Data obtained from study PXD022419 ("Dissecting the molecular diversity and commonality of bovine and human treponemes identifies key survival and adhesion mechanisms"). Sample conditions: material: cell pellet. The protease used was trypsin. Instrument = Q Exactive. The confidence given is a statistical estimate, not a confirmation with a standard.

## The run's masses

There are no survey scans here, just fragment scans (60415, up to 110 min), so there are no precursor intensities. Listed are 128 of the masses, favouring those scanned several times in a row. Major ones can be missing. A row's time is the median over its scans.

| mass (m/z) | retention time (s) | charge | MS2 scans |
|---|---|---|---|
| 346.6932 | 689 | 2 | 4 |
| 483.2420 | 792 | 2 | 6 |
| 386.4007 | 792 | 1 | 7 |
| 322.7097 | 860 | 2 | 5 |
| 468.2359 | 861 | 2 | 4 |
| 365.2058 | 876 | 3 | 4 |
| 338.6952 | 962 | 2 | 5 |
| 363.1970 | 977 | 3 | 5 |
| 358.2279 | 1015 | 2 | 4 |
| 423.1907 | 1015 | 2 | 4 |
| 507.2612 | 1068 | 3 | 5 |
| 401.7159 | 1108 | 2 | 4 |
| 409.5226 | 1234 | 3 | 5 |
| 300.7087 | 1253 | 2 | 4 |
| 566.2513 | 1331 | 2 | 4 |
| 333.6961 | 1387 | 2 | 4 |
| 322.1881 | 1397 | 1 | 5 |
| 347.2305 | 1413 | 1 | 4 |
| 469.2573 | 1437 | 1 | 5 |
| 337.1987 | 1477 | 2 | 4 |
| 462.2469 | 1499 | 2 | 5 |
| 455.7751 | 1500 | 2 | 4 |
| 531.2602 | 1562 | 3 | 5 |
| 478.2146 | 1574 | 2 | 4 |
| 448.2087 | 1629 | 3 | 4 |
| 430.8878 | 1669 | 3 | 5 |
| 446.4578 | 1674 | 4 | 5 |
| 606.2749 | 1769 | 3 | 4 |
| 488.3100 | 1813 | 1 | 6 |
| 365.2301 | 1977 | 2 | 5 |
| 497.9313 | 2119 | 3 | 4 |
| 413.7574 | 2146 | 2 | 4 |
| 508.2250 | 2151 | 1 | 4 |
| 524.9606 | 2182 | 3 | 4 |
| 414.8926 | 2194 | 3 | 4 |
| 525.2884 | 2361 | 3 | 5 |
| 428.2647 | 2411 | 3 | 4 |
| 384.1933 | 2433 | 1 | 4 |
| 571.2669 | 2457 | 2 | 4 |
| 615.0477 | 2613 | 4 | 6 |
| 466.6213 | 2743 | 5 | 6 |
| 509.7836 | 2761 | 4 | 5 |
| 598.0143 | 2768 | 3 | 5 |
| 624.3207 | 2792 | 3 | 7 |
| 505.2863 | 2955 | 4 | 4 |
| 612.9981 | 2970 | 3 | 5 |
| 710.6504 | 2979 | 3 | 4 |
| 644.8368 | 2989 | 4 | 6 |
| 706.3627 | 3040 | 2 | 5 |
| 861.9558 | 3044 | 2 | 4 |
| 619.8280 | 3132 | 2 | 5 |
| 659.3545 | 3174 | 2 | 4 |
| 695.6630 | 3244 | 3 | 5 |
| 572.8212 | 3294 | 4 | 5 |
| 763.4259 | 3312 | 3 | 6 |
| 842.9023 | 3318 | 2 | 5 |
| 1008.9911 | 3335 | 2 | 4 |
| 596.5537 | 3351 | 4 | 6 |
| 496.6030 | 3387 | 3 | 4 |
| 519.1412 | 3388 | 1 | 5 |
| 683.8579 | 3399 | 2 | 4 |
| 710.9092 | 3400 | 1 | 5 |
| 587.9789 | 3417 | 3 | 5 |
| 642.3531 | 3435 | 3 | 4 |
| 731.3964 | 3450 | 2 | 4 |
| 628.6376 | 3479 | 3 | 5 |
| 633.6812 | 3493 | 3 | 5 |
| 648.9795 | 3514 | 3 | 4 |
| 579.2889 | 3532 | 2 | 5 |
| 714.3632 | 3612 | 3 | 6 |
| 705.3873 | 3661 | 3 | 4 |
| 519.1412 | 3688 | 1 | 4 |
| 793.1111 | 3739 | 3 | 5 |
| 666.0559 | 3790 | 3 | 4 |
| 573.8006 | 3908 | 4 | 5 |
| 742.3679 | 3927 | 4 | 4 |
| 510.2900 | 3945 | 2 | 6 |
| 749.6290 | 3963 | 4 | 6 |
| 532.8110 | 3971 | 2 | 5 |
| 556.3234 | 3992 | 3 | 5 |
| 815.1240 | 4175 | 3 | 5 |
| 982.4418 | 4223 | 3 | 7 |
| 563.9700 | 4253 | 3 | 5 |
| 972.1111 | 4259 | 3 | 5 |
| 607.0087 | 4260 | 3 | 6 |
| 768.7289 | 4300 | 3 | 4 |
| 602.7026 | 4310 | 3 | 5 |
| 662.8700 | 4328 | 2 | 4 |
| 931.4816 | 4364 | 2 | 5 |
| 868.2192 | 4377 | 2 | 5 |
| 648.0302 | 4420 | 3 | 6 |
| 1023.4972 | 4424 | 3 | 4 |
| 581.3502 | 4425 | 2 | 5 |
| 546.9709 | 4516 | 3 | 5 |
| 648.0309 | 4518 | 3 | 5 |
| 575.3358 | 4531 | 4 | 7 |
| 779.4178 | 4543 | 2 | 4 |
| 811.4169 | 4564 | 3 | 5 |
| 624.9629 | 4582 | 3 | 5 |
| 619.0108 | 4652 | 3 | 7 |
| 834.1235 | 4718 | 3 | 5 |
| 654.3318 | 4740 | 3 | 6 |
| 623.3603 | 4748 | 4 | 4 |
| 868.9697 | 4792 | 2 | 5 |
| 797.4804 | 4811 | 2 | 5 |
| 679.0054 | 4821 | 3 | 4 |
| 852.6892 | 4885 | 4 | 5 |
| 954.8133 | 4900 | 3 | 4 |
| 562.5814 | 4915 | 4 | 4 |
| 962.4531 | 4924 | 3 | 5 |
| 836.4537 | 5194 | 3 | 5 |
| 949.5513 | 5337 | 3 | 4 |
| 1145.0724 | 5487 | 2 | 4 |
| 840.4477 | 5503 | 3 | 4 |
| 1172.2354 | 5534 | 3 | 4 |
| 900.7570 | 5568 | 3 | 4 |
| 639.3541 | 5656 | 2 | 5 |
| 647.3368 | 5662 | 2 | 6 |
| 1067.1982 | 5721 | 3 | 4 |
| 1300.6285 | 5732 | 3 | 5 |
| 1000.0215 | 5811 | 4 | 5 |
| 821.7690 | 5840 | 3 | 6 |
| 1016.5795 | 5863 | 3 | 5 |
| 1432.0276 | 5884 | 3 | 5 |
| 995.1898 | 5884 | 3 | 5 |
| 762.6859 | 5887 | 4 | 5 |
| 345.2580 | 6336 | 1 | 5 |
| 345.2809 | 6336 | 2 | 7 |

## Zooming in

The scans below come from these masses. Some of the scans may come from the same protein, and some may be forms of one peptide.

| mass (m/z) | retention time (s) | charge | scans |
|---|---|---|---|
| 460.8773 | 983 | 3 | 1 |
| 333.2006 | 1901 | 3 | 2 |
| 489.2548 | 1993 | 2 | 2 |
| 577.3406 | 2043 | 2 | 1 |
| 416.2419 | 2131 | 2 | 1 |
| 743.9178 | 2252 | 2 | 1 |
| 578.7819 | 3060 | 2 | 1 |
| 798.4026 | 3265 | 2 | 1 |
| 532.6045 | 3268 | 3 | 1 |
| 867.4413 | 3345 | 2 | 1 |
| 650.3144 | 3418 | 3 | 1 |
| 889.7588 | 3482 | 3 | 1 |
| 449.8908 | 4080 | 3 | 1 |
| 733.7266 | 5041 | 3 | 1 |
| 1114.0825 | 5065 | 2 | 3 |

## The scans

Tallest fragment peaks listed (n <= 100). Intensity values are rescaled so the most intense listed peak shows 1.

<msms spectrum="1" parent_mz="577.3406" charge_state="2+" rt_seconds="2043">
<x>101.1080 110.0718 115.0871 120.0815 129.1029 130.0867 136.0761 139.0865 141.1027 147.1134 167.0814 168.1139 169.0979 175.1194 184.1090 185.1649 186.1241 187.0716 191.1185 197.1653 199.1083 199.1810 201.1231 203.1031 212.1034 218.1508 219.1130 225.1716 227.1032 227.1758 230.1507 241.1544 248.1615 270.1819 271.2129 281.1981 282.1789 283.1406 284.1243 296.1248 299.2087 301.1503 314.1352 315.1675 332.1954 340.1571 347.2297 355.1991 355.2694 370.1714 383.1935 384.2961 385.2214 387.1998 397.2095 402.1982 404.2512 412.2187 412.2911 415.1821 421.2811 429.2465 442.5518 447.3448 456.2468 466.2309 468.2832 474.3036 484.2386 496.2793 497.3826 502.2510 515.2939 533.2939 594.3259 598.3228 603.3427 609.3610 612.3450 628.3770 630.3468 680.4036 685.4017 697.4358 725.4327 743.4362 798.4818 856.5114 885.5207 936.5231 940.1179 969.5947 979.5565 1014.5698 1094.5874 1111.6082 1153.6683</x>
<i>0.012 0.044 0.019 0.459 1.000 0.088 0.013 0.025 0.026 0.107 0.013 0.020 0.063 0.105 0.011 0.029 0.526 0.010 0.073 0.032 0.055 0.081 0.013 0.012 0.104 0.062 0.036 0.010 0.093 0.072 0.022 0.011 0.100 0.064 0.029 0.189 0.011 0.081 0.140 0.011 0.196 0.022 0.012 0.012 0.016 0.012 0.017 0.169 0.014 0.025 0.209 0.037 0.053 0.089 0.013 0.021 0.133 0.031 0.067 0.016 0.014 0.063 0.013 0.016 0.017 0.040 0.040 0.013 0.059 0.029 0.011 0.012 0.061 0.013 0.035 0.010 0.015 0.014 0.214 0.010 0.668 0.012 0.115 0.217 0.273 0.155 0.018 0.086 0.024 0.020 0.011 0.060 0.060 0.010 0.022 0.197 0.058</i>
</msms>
Ions assigned:
- y1 +K, 147.11
- y2 +A, 218.15
- y3 +N, 332.20
- y4 +P, 429.25
- b3 +RLD, 385.22
- b6 +VAG, 612.35
- b7 +L, 725.43
- b9 +PN, 936.52
- y1-H2O, 129.10
- y1-NH3, 130.09
- y2-NH3, 201.12
- y3-NH3, 315.17
- y4-NH3, 412.22
- y10-H2O, 979.56
- a7, 697.44
- precursor, 1153.67
- imm K, 101.11
Plausible peptides:
1. RLDVAGLPNAK (90%)
Likely interfering peptide: GKIIIPEGVTK [z=2] - b2 186.12, y2 248.16, b3 299.21, y3 347.23, y4 404.25, b4 412.29, y5 533.29, y6 630.35, y7 743.44, y8 856.51, y9 969.59

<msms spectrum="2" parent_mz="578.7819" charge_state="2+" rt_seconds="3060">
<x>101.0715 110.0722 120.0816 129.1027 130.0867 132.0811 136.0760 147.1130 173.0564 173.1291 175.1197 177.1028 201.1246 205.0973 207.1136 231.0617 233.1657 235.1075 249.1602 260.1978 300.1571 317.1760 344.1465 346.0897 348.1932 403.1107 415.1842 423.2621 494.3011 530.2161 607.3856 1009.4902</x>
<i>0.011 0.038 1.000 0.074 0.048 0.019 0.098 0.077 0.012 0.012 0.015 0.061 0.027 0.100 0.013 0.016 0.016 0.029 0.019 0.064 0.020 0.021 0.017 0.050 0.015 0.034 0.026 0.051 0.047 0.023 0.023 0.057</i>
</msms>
Ions assigned:
- y1 +K, 147.11
- y2 +L, 260.20
- y3 +Y, 423.26
- y4 +A, 494.30
- y5 +I, 607.39
- y9, 1009.49
- b2 +FG, 205.10
- y1-H2O, 129.10
- y1-NH3, 130.09
- a2, 177.10
- internal GD, 173.06
- internal AY-CO, 207.11
- internal DD, 231.06
- internal AY, 235.11
- internal DIA, 300.16
- internal DDI, 344.15
- internal DDD, 346.09
- internal IAY, 348.19
- internal GDDD, 403.11
- internal DDIA, 415.18
- imm F, 120.08
- imm Y, 136.08
Plausible peptides:
1. FGDDDIAYLK (99%)

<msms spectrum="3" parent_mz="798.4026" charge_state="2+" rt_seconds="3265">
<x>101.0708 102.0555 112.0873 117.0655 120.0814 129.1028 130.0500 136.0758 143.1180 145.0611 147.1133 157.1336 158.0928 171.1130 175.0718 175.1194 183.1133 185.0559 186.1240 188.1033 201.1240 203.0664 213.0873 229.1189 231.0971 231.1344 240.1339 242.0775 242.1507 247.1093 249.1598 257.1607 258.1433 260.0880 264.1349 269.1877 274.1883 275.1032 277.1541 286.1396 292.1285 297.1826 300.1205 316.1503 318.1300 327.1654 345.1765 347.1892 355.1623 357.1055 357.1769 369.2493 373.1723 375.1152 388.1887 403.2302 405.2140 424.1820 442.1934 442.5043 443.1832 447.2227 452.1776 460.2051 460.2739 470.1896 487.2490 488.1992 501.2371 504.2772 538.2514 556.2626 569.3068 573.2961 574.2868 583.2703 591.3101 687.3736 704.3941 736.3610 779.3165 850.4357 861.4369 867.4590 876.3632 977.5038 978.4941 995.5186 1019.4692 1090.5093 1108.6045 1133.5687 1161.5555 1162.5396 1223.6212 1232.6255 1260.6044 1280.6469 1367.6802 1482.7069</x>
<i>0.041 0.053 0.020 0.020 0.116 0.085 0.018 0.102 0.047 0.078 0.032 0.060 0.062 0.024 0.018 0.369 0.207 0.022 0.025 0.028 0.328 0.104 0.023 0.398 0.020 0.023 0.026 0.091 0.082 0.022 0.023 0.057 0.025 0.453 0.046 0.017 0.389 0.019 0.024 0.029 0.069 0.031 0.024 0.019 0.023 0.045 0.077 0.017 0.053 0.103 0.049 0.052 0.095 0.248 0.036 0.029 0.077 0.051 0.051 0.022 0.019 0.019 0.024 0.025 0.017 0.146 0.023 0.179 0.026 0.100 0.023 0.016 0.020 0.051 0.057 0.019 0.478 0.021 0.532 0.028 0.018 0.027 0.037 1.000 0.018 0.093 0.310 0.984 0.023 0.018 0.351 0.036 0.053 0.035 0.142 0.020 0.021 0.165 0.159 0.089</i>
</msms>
Ions assigned:
- y1 +R, 175.12
- y2 +V, 274.19
- y3 +E, 403.23
- y4 +T, 504.28
- y5 +S, 591.31
- y6 +L, 704.39
- y7 +Y, 867.46
- y8 +Q, 995.52
- y9 +I, 1108.60
- y10 +D, 1223.62
- y11 +G, 1280.65
- y12 +S, 1367.68
- y13 +D, 1482.71
- b2 +LD, 229.12
- b3 +S, 316.15
- b4 +G, 373.17
- b5 +D, 488.20
- y1-NH3, 158.09
- y2-NH3, 257.16
- y4-NH3, 487.25
- y5-H2O, 573.30
- y5-NH3, 574.29
- y6-NH3, 687.37
- y7-NH3, 850.44
- y8-H2O, 977.50
- y8-NH3, 978.49
- b4-H2O, 355.16
- b5-H2O, 470.19
- b6-H2O, 583.27
- a2, 201.12
- a4, 345.18
- a5, 460.21
- internal SG-CO, 117.07
- internal SG, 145.06
- internal DS-CO, 175.07
- internal DS-H2O, 185.06
- internal DS, 203.07
- internal TE-H2O, 213.09
- internal TE, 231.10
- internal DSG-H2O, 242.08
- internal IQ, 242.15
- internal YL-CO, 249.16
- internal DSG, 260.09
- internal QY-CO, 264.13
- internal YL, 277.15
- internal GDI, 286.14
- internal QY, 292.13
- internal STE-H2O, 300.12
- internal STE, 318.13
- internal DIQ, 357.18
- internal DSGD, 375.12
- internal IQY, 405.21
- imm Q, 101.07
- imm E, 102.06
- imm R-NH3, 112.09
- imm Y, 136.08
Plausible peptides:
1. LDSGDIQYLSTEVR (99%)

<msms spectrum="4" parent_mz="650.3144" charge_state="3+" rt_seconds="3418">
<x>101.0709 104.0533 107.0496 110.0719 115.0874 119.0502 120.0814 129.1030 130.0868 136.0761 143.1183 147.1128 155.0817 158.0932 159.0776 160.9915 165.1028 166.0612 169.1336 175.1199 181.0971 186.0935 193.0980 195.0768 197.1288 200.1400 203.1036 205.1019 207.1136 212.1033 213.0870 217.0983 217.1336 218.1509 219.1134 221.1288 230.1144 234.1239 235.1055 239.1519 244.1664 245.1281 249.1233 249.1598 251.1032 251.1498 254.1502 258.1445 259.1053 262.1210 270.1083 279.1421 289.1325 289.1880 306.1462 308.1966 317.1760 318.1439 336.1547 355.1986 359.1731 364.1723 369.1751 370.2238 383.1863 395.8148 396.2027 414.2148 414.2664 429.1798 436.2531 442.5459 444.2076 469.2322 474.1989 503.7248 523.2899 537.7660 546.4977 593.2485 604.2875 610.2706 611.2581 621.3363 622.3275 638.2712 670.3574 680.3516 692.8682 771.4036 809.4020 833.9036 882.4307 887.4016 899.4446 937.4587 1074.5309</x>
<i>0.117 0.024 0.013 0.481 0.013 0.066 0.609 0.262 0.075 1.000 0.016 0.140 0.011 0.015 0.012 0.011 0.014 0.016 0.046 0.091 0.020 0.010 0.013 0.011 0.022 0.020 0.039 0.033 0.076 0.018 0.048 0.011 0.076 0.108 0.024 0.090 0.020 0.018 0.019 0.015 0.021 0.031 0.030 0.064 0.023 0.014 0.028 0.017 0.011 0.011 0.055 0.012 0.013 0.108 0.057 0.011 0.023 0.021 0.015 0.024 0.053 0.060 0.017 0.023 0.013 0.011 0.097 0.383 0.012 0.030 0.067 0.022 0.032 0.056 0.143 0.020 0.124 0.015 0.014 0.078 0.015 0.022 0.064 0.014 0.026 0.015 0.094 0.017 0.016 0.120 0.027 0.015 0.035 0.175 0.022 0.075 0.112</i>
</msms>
Ions assigned:
- y1 +K, 147.11
- y2 +A, 218.15
- y3 +A, 289.19
- y4 +F, 436.25
- y5 +S, 523.29
- y6 +F, 670.36
- y7 +T, 771.40
- b3 +YIH, 414.21
- b7, 887.40
- b7(2+), 444.21
- y1-H2O, 129.10
- y1-NH3, 130.09
- y2-H2O, 200.14
- y8-NH3, 882.43
- b3-H2O, 396.20
- a2, 249.16
- internal QT-H2O, 212.10
- internal PF-CO, 217.13
- internal FA, 219.11
- internal TF-CO, 221.13
- internal QT, 230.11
- internal FN-CO, 234.12
- internal PF, 245.13
- internal TF, 249.12
- internal IH, 251.15
- internal FN, 262.12
- internal SFA, 306.15
- internal TFS-H2O, 318.14
- internal TFS, 336.15
- internal PFN, 359.17
- internal PFND, 474.20
- imm Q, 101.07
- imm H, 110.07
- imm F, 120.08
- imm Y, 136.08
Plausible peptides:
1. YIHPFNDYQTFSFAAK (99%)

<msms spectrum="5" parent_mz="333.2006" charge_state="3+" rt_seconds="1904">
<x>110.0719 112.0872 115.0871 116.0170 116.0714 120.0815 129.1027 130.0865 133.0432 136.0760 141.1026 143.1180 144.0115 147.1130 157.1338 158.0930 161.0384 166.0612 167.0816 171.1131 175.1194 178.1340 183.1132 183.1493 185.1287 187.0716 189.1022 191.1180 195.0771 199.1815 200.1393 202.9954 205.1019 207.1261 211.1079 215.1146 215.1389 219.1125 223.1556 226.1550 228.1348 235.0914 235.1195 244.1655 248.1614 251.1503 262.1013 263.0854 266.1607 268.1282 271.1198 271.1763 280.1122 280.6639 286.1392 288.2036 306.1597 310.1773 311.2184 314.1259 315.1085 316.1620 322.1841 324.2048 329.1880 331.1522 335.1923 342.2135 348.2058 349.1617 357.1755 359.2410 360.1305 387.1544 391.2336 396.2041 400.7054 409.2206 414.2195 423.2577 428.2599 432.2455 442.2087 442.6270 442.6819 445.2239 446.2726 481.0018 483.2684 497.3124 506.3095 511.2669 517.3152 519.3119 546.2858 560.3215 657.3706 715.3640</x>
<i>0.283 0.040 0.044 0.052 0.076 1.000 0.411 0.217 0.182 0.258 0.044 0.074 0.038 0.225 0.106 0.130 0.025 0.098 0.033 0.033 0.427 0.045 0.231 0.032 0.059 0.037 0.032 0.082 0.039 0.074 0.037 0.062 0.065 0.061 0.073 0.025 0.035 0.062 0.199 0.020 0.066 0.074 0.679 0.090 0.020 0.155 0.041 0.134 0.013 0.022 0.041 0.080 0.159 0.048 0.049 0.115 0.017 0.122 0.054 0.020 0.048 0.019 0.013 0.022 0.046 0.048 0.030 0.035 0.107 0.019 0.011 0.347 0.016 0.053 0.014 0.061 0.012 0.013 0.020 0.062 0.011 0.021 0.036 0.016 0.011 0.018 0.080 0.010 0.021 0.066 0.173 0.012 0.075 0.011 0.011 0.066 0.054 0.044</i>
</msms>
Ions assigned:
- y1 +K, 147.11
- y2 +Y, 310.18
- y3 +I, 423.26
- y4 +H, 560.32
- y4(2+), 280.66
- y5 +P, 657.37
- y5(2+), 329.19
- y1-H2O, 129.10
- y1-NH3, 130.09
- a2, 199.18
- imm H, 110.07
- imm Y, 136.08
Plausible peptides:
1. LLNPHIYK (98%)

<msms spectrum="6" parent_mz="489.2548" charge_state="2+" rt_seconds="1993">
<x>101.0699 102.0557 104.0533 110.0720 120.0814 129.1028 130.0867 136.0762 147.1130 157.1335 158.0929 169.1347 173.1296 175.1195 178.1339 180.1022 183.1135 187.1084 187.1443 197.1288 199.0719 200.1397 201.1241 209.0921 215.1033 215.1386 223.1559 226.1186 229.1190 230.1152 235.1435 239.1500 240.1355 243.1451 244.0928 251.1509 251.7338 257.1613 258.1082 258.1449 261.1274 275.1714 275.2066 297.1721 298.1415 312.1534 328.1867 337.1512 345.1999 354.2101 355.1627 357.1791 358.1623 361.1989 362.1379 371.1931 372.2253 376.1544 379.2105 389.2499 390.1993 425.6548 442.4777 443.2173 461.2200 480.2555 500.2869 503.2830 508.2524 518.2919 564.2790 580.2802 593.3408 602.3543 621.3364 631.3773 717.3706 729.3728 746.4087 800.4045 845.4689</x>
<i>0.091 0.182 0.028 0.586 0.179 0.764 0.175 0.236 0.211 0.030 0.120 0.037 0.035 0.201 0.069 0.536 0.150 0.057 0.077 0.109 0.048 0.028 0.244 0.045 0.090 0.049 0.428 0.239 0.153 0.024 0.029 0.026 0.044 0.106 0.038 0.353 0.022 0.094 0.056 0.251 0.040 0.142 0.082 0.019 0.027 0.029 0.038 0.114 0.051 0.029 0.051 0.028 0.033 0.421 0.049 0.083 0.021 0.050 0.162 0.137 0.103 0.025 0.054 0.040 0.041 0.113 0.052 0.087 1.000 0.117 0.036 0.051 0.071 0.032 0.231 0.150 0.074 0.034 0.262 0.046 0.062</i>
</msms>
Ions assigned:
- y1 +K, 147.11
- y2 +Q, 275.17
- y3 +D, 390.20
- y4 +L, 503.28
- y5 +V, 602.35
- b2 +LM[Oxidation], 261.13
- b3 +D, 376.15
- y1-H2O, 129.10
- y1-NH3, 130.09
- y2-H2O, 257.16
- y2-NH3, 258.14
- b2-CH4SO, 197.13
- b3-CH4SO, 312.15
- imm Q, 101.07
- imm M, 104.05
Plausible peptides:
1. LM[Oxidation]DVLDQK (90%)
Likely interfering peptide: HIQEIVDLENKK [z=3] - b2 251.15, y2 275.21, b3 379.21, y3 389.25, b4 508.25, y4 518.29, b5 621.34, y5 631.38, y6 746.41, y7 845.47

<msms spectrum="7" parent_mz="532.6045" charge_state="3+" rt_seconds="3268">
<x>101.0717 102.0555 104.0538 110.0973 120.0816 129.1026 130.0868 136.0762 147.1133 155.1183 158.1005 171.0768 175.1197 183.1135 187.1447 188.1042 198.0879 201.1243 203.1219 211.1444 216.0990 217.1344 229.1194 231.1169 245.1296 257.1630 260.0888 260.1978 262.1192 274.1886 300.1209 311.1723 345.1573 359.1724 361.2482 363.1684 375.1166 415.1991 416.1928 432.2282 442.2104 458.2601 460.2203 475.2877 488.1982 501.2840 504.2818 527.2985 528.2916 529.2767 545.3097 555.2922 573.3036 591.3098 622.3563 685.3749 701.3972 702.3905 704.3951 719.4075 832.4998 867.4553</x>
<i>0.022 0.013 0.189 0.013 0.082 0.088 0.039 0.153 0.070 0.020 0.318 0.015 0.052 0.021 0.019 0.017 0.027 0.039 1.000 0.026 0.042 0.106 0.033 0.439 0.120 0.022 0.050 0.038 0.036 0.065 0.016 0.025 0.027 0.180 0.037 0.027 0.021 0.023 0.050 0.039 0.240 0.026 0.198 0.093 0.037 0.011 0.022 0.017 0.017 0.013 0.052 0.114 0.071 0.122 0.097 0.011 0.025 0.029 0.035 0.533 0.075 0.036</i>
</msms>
Same neutral mass as scan 3, at another charge and at about the same time. The peaks in common include that scan's b2, b5, y1, y2, y4, y5, y6 and y7.
Ions assigned:
- y1 +R, 175.12
- y2 +V, 274.19
- y4 +TE, 504.28
- y5 +S, 591.31
- y6 +L, 704.40
- y7 +Y, 867.46
- b2 +LD, 229.12
- b5 +SGD, 488.20
- y2-NH3, 257.16
- y5-H2O, 573.30
- a2, 201.12
- imm Q, 101.07
- imm E, 102.06
- imm Y, 136.08
Plausible peptides:
1. LDSGDIQYLSTEVR (90%)
Likely interfering peptide: MVIPFNTIK [z=2] - y1 147.11, b2 231.12, y2 260.20, y3 361.25, y4 475.29, y5 622.36, y6 719.41, y7 832.50

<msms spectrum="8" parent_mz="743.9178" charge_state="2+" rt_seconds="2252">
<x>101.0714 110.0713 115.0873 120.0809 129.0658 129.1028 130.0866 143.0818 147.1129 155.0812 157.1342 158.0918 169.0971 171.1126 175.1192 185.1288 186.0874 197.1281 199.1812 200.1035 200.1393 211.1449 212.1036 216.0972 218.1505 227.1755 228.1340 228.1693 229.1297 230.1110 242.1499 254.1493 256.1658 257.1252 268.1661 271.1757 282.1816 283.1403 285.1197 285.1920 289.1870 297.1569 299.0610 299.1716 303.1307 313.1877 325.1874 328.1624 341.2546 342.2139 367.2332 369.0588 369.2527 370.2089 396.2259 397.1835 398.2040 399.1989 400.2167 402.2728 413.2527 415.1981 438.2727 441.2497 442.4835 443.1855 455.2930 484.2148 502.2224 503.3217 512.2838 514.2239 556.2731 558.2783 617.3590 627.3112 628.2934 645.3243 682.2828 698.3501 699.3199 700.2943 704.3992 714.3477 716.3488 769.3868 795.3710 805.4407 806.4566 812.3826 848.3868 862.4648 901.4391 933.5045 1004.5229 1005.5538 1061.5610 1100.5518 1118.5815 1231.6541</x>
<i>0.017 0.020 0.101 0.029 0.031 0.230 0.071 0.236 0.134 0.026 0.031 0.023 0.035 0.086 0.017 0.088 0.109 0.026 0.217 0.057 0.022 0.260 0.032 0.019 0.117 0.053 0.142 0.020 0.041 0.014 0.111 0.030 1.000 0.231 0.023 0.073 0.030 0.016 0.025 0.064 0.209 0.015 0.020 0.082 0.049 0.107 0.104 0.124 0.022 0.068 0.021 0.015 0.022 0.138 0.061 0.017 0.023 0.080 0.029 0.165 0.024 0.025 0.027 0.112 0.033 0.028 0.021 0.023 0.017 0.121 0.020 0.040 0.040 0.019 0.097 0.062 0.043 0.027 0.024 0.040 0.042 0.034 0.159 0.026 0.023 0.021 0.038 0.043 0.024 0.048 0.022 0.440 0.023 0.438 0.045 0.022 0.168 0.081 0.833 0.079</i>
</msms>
Ions assigned:
- y1 +K, 147.11
- y2 +A, 218.15
- y3 +A, 289.19
- y4 +L, 402.27
- y5 +T, 503.32
- y6 +N, 617.36
- y7 +S, 704.40
- y8 +T, 805.44
- y9 +G, 862.46
- y10 +A, 933.50
- y12 +GA, 1061.56
- y13 +G, 1118.58
- y14 +I, 1231.65
- b2 +AA, 143.08
- b3 +I, 256.17
- b4 +I, 369.25
- y1-H2O, 129.10
- y1-NH3, 130.09
- y2-H2O, 200.14
- y3-H2O, 271.18
- a2, 115.09
- a3, 228.17
- a4, 341.25
- internal GA-CO, 101.07
- internal GA, 129.07
- internal AI-CO, 157.13
- internal IG, 171.11
- internal AI, 185.13
- internal GGA, 186.09
- internal II-CO, 199.18
- internal GAA, 200.10
- internal NT, 216.10
- internal II, 227.18
- internal IGG, 228.13
- internal GGAA, 257.13
- internal TSN-H2O, 285.12
- internal IGGA, 299.17
- internal TSN, 303.13
- internal NTLA, 400.22
Plausible peptides:
1. AAIIGGAAGTSNTLAAK (99%)

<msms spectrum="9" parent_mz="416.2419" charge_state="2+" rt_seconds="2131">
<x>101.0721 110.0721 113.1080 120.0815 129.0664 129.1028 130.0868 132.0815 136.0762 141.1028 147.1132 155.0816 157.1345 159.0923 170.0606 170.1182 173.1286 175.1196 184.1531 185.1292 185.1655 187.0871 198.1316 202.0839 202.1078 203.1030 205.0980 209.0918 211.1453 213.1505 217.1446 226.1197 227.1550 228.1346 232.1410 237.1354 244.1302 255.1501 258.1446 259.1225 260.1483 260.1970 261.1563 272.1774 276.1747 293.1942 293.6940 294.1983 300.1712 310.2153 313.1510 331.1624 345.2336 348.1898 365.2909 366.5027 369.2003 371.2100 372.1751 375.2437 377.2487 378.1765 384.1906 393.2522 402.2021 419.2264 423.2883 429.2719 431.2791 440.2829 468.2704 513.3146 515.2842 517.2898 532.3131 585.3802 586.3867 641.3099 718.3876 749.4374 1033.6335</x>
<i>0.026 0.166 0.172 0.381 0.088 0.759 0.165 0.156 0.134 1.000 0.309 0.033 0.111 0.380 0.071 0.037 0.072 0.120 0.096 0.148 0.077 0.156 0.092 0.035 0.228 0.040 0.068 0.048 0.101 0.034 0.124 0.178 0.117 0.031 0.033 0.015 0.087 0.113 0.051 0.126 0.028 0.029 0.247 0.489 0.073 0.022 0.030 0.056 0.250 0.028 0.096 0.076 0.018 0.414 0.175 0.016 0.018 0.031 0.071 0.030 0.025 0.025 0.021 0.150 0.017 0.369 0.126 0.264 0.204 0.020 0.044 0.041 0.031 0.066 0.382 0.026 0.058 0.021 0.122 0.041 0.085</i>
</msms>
Ions assigned:
- y1 +K, 147.11
- y2 +N, 261.16
- y3 +S, 348.19
- y4 +A, 419.23
- y5 +L, 532.31
- y6 +W, 718.39
- b2 +IW, 300.17
- y1-H2O, 129.10
- y1-NH3, 130.09
- y2-NH3, 244.13
- y3-NH3, 331.16
- y4-NH3, 402.20
- y5-NH3, 515.28
- y5-NH3(2+), 258.14
- a2, 272.18
- internal WLA, 371.21
- imm W, 159.09
Plausible peptides:
1. IWLASNK (99%)

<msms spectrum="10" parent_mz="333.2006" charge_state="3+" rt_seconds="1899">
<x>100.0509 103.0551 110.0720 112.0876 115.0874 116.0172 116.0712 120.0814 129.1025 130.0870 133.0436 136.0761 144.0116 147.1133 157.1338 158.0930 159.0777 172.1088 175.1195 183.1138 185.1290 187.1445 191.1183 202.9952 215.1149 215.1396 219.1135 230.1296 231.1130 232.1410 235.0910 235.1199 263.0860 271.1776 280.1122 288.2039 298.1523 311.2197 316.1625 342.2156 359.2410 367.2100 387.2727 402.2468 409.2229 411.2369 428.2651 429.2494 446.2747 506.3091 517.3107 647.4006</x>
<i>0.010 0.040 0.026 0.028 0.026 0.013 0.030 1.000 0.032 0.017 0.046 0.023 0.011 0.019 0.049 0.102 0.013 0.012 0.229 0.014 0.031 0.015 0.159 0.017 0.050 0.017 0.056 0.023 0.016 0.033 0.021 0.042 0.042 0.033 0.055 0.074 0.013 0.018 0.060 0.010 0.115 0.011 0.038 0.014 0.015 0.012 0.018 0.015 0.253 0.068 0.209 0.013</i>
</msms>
Ions assigned:
- y1 +K, 147.11
- y1-H2O, 129.10
- y1-NH3, 130.09
- imm H, 110.07
- imm Y, 136.08
Plausible peptides:
1. LLNPHIYK (60%)
2. other (40%)

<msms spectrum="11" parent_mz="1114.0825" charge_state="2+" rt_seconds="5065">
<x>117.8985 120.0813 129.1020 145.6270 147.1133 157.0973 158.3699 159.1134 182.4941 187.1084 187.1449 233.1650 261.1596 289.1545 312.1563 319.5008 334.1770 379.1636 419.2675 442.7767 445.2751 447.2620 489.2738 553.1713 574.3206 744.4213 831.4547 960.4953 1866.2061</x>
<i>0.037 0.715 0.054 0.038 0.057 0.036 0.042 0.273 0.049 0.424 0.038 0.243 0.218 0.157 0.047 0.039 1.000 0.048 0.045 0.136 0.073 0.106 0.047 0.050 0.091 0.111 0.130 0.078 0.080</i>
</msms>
Ions assigned:
- y1 +K, 147.11
- y4 +NAI, 445.28
- y5 +E, 574.32
- y7 +GI, 744.42
- y8 +S, 831.45
- y9 +E, 960.50
- b2 +SV, 187.11
- b3 +F, 334.18
- b4 +L, 447.26
- y1-H2O, 129.10
- a2, 159.11
- a4, 419.27
- internal FL-CO, 233.17
- internal FL, 261.16
- internal TYN, 379.16
- internal FLID, 489.27
- imm F, 120.08
Plausible peptides:
1. SVFLIDTYNTLESGIENAIK (90%)

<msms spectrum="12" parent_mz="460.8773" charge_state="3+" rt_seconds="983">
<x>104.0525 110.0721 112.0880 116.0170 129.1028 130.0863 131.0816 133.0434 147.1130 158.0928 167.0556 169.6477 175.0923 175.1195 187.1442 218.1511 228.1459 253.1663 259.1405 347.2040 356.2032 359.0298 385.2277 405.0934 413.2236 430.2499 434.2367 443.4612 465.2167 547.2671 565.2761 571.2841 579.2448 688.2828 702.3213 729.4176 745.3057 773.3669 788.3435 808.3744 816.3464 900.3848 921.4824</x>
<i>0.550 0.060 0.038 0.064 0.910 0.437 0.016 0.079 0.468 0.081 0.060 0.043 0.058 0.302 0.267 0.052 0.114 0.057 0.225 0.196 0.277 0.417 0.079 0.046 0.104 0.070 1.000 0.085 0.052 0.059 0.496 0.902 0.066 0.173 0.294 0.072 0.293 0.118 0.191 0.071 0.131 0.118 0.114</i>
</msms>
Ions assigned:
- y1 +R, 175.12
- y3 +AT, 347.20
- y4 +S, 434.24
- y5 +M, 565.28
- b2 +RA, 228.15
- b3 +Q, 356.20
- b4 +G, 413.22
- b6 +C[Carbamidomethyl]D, 688.28
- b7 +G, 745.31
- b8 +A, 816.35
- y1-NH3, 158.09
- y2-NH3, 259.14
- y5-H2O, 547.27
- a8, 788.34
- imm M, 104.05
- imm R-NH3, 112.09
- imm C(cam), 133.04
Plausible peptides:
1. RAQGC[Carbamidomethyl]DGAMSATR (99%)

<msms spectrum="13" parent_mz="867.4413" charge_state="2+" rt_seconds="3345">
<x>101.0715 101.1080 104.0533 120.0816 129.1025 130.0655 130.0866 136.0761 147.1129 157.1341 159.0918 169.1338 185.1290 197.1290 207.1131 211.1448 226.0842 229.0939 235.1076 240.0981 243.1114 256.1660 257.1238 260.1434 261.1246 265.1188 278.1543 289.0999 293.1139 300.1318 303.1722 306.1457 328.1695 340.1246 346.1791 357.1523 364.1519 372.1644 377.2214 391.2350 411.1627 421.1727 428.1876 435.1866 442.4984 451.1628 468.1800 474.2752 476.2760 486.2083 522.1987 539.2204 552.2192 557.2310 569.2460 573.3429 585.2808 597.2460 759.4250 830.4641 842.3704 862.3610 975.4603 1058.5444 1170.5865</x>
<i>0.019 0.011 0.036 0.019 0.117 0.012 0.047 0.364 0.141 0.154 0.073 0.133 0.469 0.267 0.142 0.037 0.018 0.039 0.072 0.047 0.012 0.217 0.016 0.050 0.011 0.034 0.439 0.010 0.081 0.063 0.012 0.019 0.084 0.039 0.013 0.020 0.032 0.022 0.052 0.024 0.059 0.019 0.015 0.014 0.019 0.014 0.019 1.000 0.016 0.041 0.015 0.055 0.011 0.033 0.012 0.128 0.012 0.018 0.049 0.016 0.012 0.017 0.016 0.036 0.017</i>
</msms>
Ions assigned:
- y1 +K, 147.11
- y2 +M, 278.15
- y3 +V, 377.22
- y4 +P, 474.28
- y5 +V, 573.34
- y6 +W, 759.43
- y7 +A, 830.46
- y9 +NN, 1058.54
- b2 +LA, 185.13
- b3 +A, 256.17
- b9, 975.46
- y1-H2O, 129.10
- y1-NH3, 130.09
- y2-H2O, 260.14
- y2-NH3, 261.12
- a2, 157.13
- internal VP-CO, 169.13
- internal VP, 197.13
- internal AY-CO, 207.11
- internal NN, 229.09
- internal AY, 235.11
- internal QN, 243.11
- internal YE-CO, 265.12
- internal YE, 293.11
- internal NNA, 300.13
- internal AAY, 306.15
- internal PVM, 328.17
- internal QNN, 357.15
- internal AYE, 364.15
- internal NAW, 372.16
- internal YEQ, 421.17
- internal QNNA, 428.19
- internal AAYE, 435.19
- internal NNAW, 486.21
- imm Q, 101.07
- imm K, 101.11
- imm M, 104.05
- imm Y, 136.08
- imm W, 159.09
Plausible peptides:
1. LAAYEQNNAWVPVMK (99%)

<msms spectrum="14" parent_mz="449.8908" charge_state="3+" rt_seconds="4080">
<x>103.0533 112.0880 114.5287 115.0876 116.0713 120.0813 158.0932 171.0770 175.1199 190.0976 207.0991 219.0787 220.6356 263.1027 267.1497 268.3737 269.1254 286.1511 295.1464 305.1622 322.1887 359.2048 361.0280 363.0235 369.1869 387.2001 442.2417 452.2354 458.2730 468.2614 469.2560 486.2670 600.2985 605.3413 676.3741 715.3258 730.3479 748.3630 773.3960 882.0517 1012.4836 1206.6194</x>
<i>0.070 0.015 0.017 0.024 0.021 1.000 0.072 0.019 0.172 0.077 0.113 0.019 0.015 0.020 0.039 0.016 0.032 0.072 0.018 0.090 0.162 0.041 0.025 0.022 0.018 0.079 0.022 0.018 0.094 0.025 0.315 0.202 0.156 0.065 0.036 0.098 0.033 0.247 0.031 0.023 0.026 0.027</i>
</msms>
Ions assigned:
- y1 +R, 175.12
- y2 +F, 322.19
- y3 +F, 469.26
- y4 +M, 600.30
- y5 +D, 715.33
- b2 +ER, 286.15
- b3 +T, 387.20
- b4 +V, 486.27
- b6 +FD, 748.36
- y1-NH3, 158.09
- y2-NH3, 305.16
- y3-NH3, 452.24
- b2-NH3, 269.13
- b3-H2O, 369.19
- b4-H2O, 468.26
- b6-H2O, 730.35
- a3, 359.20
- a4, 458.27
- internal FD, 263.10
- internal FF-CO, 267.15
- internal FF, 295.15
- imm R-NH3, 112.09
- imm F, 120.08
Plausible peptides:
1. ERTVFDMFFR (99%)

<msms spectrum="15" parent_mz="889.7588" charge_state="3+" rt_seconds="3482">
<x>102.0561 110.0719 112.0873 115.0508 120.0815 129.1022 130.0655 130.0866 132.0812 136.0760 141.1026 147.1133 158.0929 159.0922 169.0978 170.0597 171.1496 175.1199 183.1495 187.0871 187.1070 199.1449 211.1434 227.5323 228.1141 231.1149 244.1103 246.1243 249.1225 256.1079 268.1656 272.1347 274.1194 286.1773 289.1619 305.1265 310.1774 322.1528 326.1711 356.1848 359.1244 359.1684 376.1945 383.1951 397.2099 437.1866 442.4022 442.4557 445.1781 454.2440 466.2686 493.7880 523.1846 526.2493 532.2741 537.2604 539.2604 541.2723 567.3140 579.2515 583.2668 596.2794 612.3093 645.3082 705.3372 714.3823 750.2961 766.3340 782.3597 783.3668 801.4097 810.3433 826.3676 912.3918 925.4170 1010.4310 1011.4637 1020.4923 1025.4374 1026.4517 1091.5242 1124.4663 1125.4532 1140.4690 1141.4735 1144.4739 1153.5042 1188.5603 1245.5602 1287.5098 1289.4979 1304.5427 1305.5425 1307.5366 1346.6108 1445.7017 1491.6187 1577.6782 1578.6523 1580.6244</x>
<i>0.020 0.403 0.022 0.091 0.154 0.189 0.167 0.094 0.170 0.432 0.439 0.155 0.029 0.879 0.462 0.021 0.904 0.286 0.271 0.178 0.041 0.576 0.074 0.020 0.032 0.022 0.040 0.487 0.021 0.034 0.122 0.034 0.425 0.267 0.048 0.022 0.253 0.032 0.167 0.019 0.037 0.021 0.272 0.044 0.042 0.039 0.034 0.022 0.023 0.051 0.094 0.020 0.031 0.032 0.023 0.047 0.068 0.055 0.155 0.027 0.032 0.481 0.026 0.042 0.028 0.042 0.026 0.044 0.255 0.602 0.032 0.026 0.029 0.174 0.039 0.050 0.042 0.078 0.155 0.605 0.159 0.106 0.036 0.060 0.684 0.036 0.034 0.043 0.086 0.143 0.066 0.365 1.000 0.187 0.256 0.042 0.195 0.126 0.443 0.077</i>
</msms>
Ions assigned:
- y1 +K, 147.11
- y2 +Y, 310.18
- y4 +GV, 466.27
- y5 +T, 567.31
- y6 +F, 714.38
- y7 +S, 801.41
- y11, 1188.56
- y12 +G, 1245.56
- y13 +T, 1346.61
- y14 +V, 1445.70
- b2 +AP, 169.10
- b4 +ID, 397.21
- b11, 1091.52
- y1-H2O, 129.10
- y1-NH3, 130.09
- b11-H2O(2+), 537.26
- b19-NH3(2+), 925.42
- a2, 141.10
- internal PID, 326.17
- internal PIDG, 383.20
- imm E, 102.06
- imm H, 110.07
- imm F, 120.08
- imm Y, 136.08
- imm W, 159.09
Plausible peptides:
1. APIDGWGVGTHMVTGGNESSFTGVYK (99%)

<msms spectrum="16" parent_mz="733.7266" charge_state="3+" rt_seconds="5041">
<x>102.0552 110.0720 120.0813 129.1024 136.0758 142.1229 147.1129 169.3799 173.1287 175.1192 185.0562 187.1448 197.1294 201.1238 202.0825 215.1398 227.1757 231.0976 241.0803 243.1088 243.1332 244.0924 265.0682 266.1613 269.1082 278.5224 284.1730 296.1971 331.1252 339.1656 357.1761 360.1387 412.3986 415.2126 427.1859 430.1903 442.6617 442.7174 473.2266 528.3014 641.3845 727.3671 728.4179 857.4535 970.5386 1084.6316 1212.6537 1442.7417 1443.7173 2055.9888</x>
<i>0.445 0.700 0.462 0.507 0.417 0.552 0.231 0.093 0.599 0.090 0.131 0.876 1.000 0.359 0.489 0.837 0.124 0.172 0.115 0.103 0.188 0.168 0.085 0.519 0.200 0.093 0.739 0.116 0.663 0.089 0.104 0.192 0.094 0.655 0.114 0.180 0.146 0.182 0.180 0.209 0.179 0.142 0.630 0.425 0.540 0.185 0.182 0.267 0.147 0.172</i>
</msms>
Ions assigned:
- y1 +K, 147.11
- y2 +H, 284.17
- y3 +M, 415.21
- y4 +L, 528.30
- y5 +L, 641.38
- y6 +S, 728.42
- y7 +E, 857.45
- y8 +I, 970.54
- y10 +EI, 1212.65
- y12 +TE, 1442.74
- b2 +IT, 215.14
- y1-H2O, 129.10
- y2-H2O, 266.16
- b2-H2O, 197.13
- b3-H2O, 296.20
- a2, 187.14
- internal TV-CO, 173.13
- internal TV, 201.12
- internal SN, 202.08
- internal II, 227.18
- internal TE, 231.10
- internal EL, 243.13
- internal NE, 244.09
- internal MH, 269.11
- internal SNE, 331.13
- internal NEL-H2O, 339.17
- internal NEL, 357.18
- internal TEE, 360.14
- internal VSNE, 430.19
- internal ELTE, 473.23
- imm E, 102.06
- imm H, 110.07
Plausible peptides:
1. ITVSNELTEEIIESLLMHK (99%)

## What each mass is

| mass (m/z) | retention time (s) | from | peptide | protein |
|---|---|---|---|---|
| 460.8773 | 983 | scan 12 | RAQGC[Carbamidomethyl]DGAMSATR | pncB |
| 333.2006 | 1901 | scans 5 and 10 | LLNPHIYK | pncB |
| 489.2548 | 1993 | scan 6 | LM[Oxidation]DVLDQK | HPF/RaiA family ribosome-associated protein (A0A0B7H088) |
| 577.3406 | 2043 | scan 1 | RLDVAGLPNAK | pncB |
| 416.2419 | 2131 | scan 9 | IWLASNK | pncB |
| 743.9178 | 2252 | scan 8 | AAIIGGAAGTSNTLAAK | pncB |
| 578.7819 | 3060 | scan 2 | FGDDDIAYLK | pncB |
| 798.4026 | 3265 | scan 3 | LDSGDIQYLSTEVR | pncB |
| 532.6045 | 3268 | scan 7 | LDSGDIQYLSTEVR | pncB |
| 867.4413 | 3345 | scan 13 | LAAYEQNNAWVPVMK | pncB |
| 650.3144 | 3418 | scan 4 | YIHPFNDYQTFSFAAK | pncB |
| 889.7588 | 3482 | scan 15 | APIDGWGVGTHMVTGGNESSFTGVYK | pncB |
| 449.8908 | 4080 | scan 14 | ERTVFDMFFR | pncB |
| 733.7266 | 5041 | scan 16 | ITVSNELTEEIIESLLMHK | pncB |
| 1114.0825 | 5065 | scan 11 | SVFLIDTYNTLESGIENAIK | pncB |

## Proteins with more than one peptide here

- Scans 1, 2, 3, 4, 5, 7, 8, 9, 11, 12, 13, 14, 15 and 16: 13 peptides of Nicotinate phosphoribosyltransferase (pncB, A0A0B7H075, Treponema phagedenis). These scans cover residues 26-35, 61-70, 141-147, 157-186, 222-241, 257-270, 272-342, 388-403 and 446-453 of its 476 residues. Scan 10 may belong here too.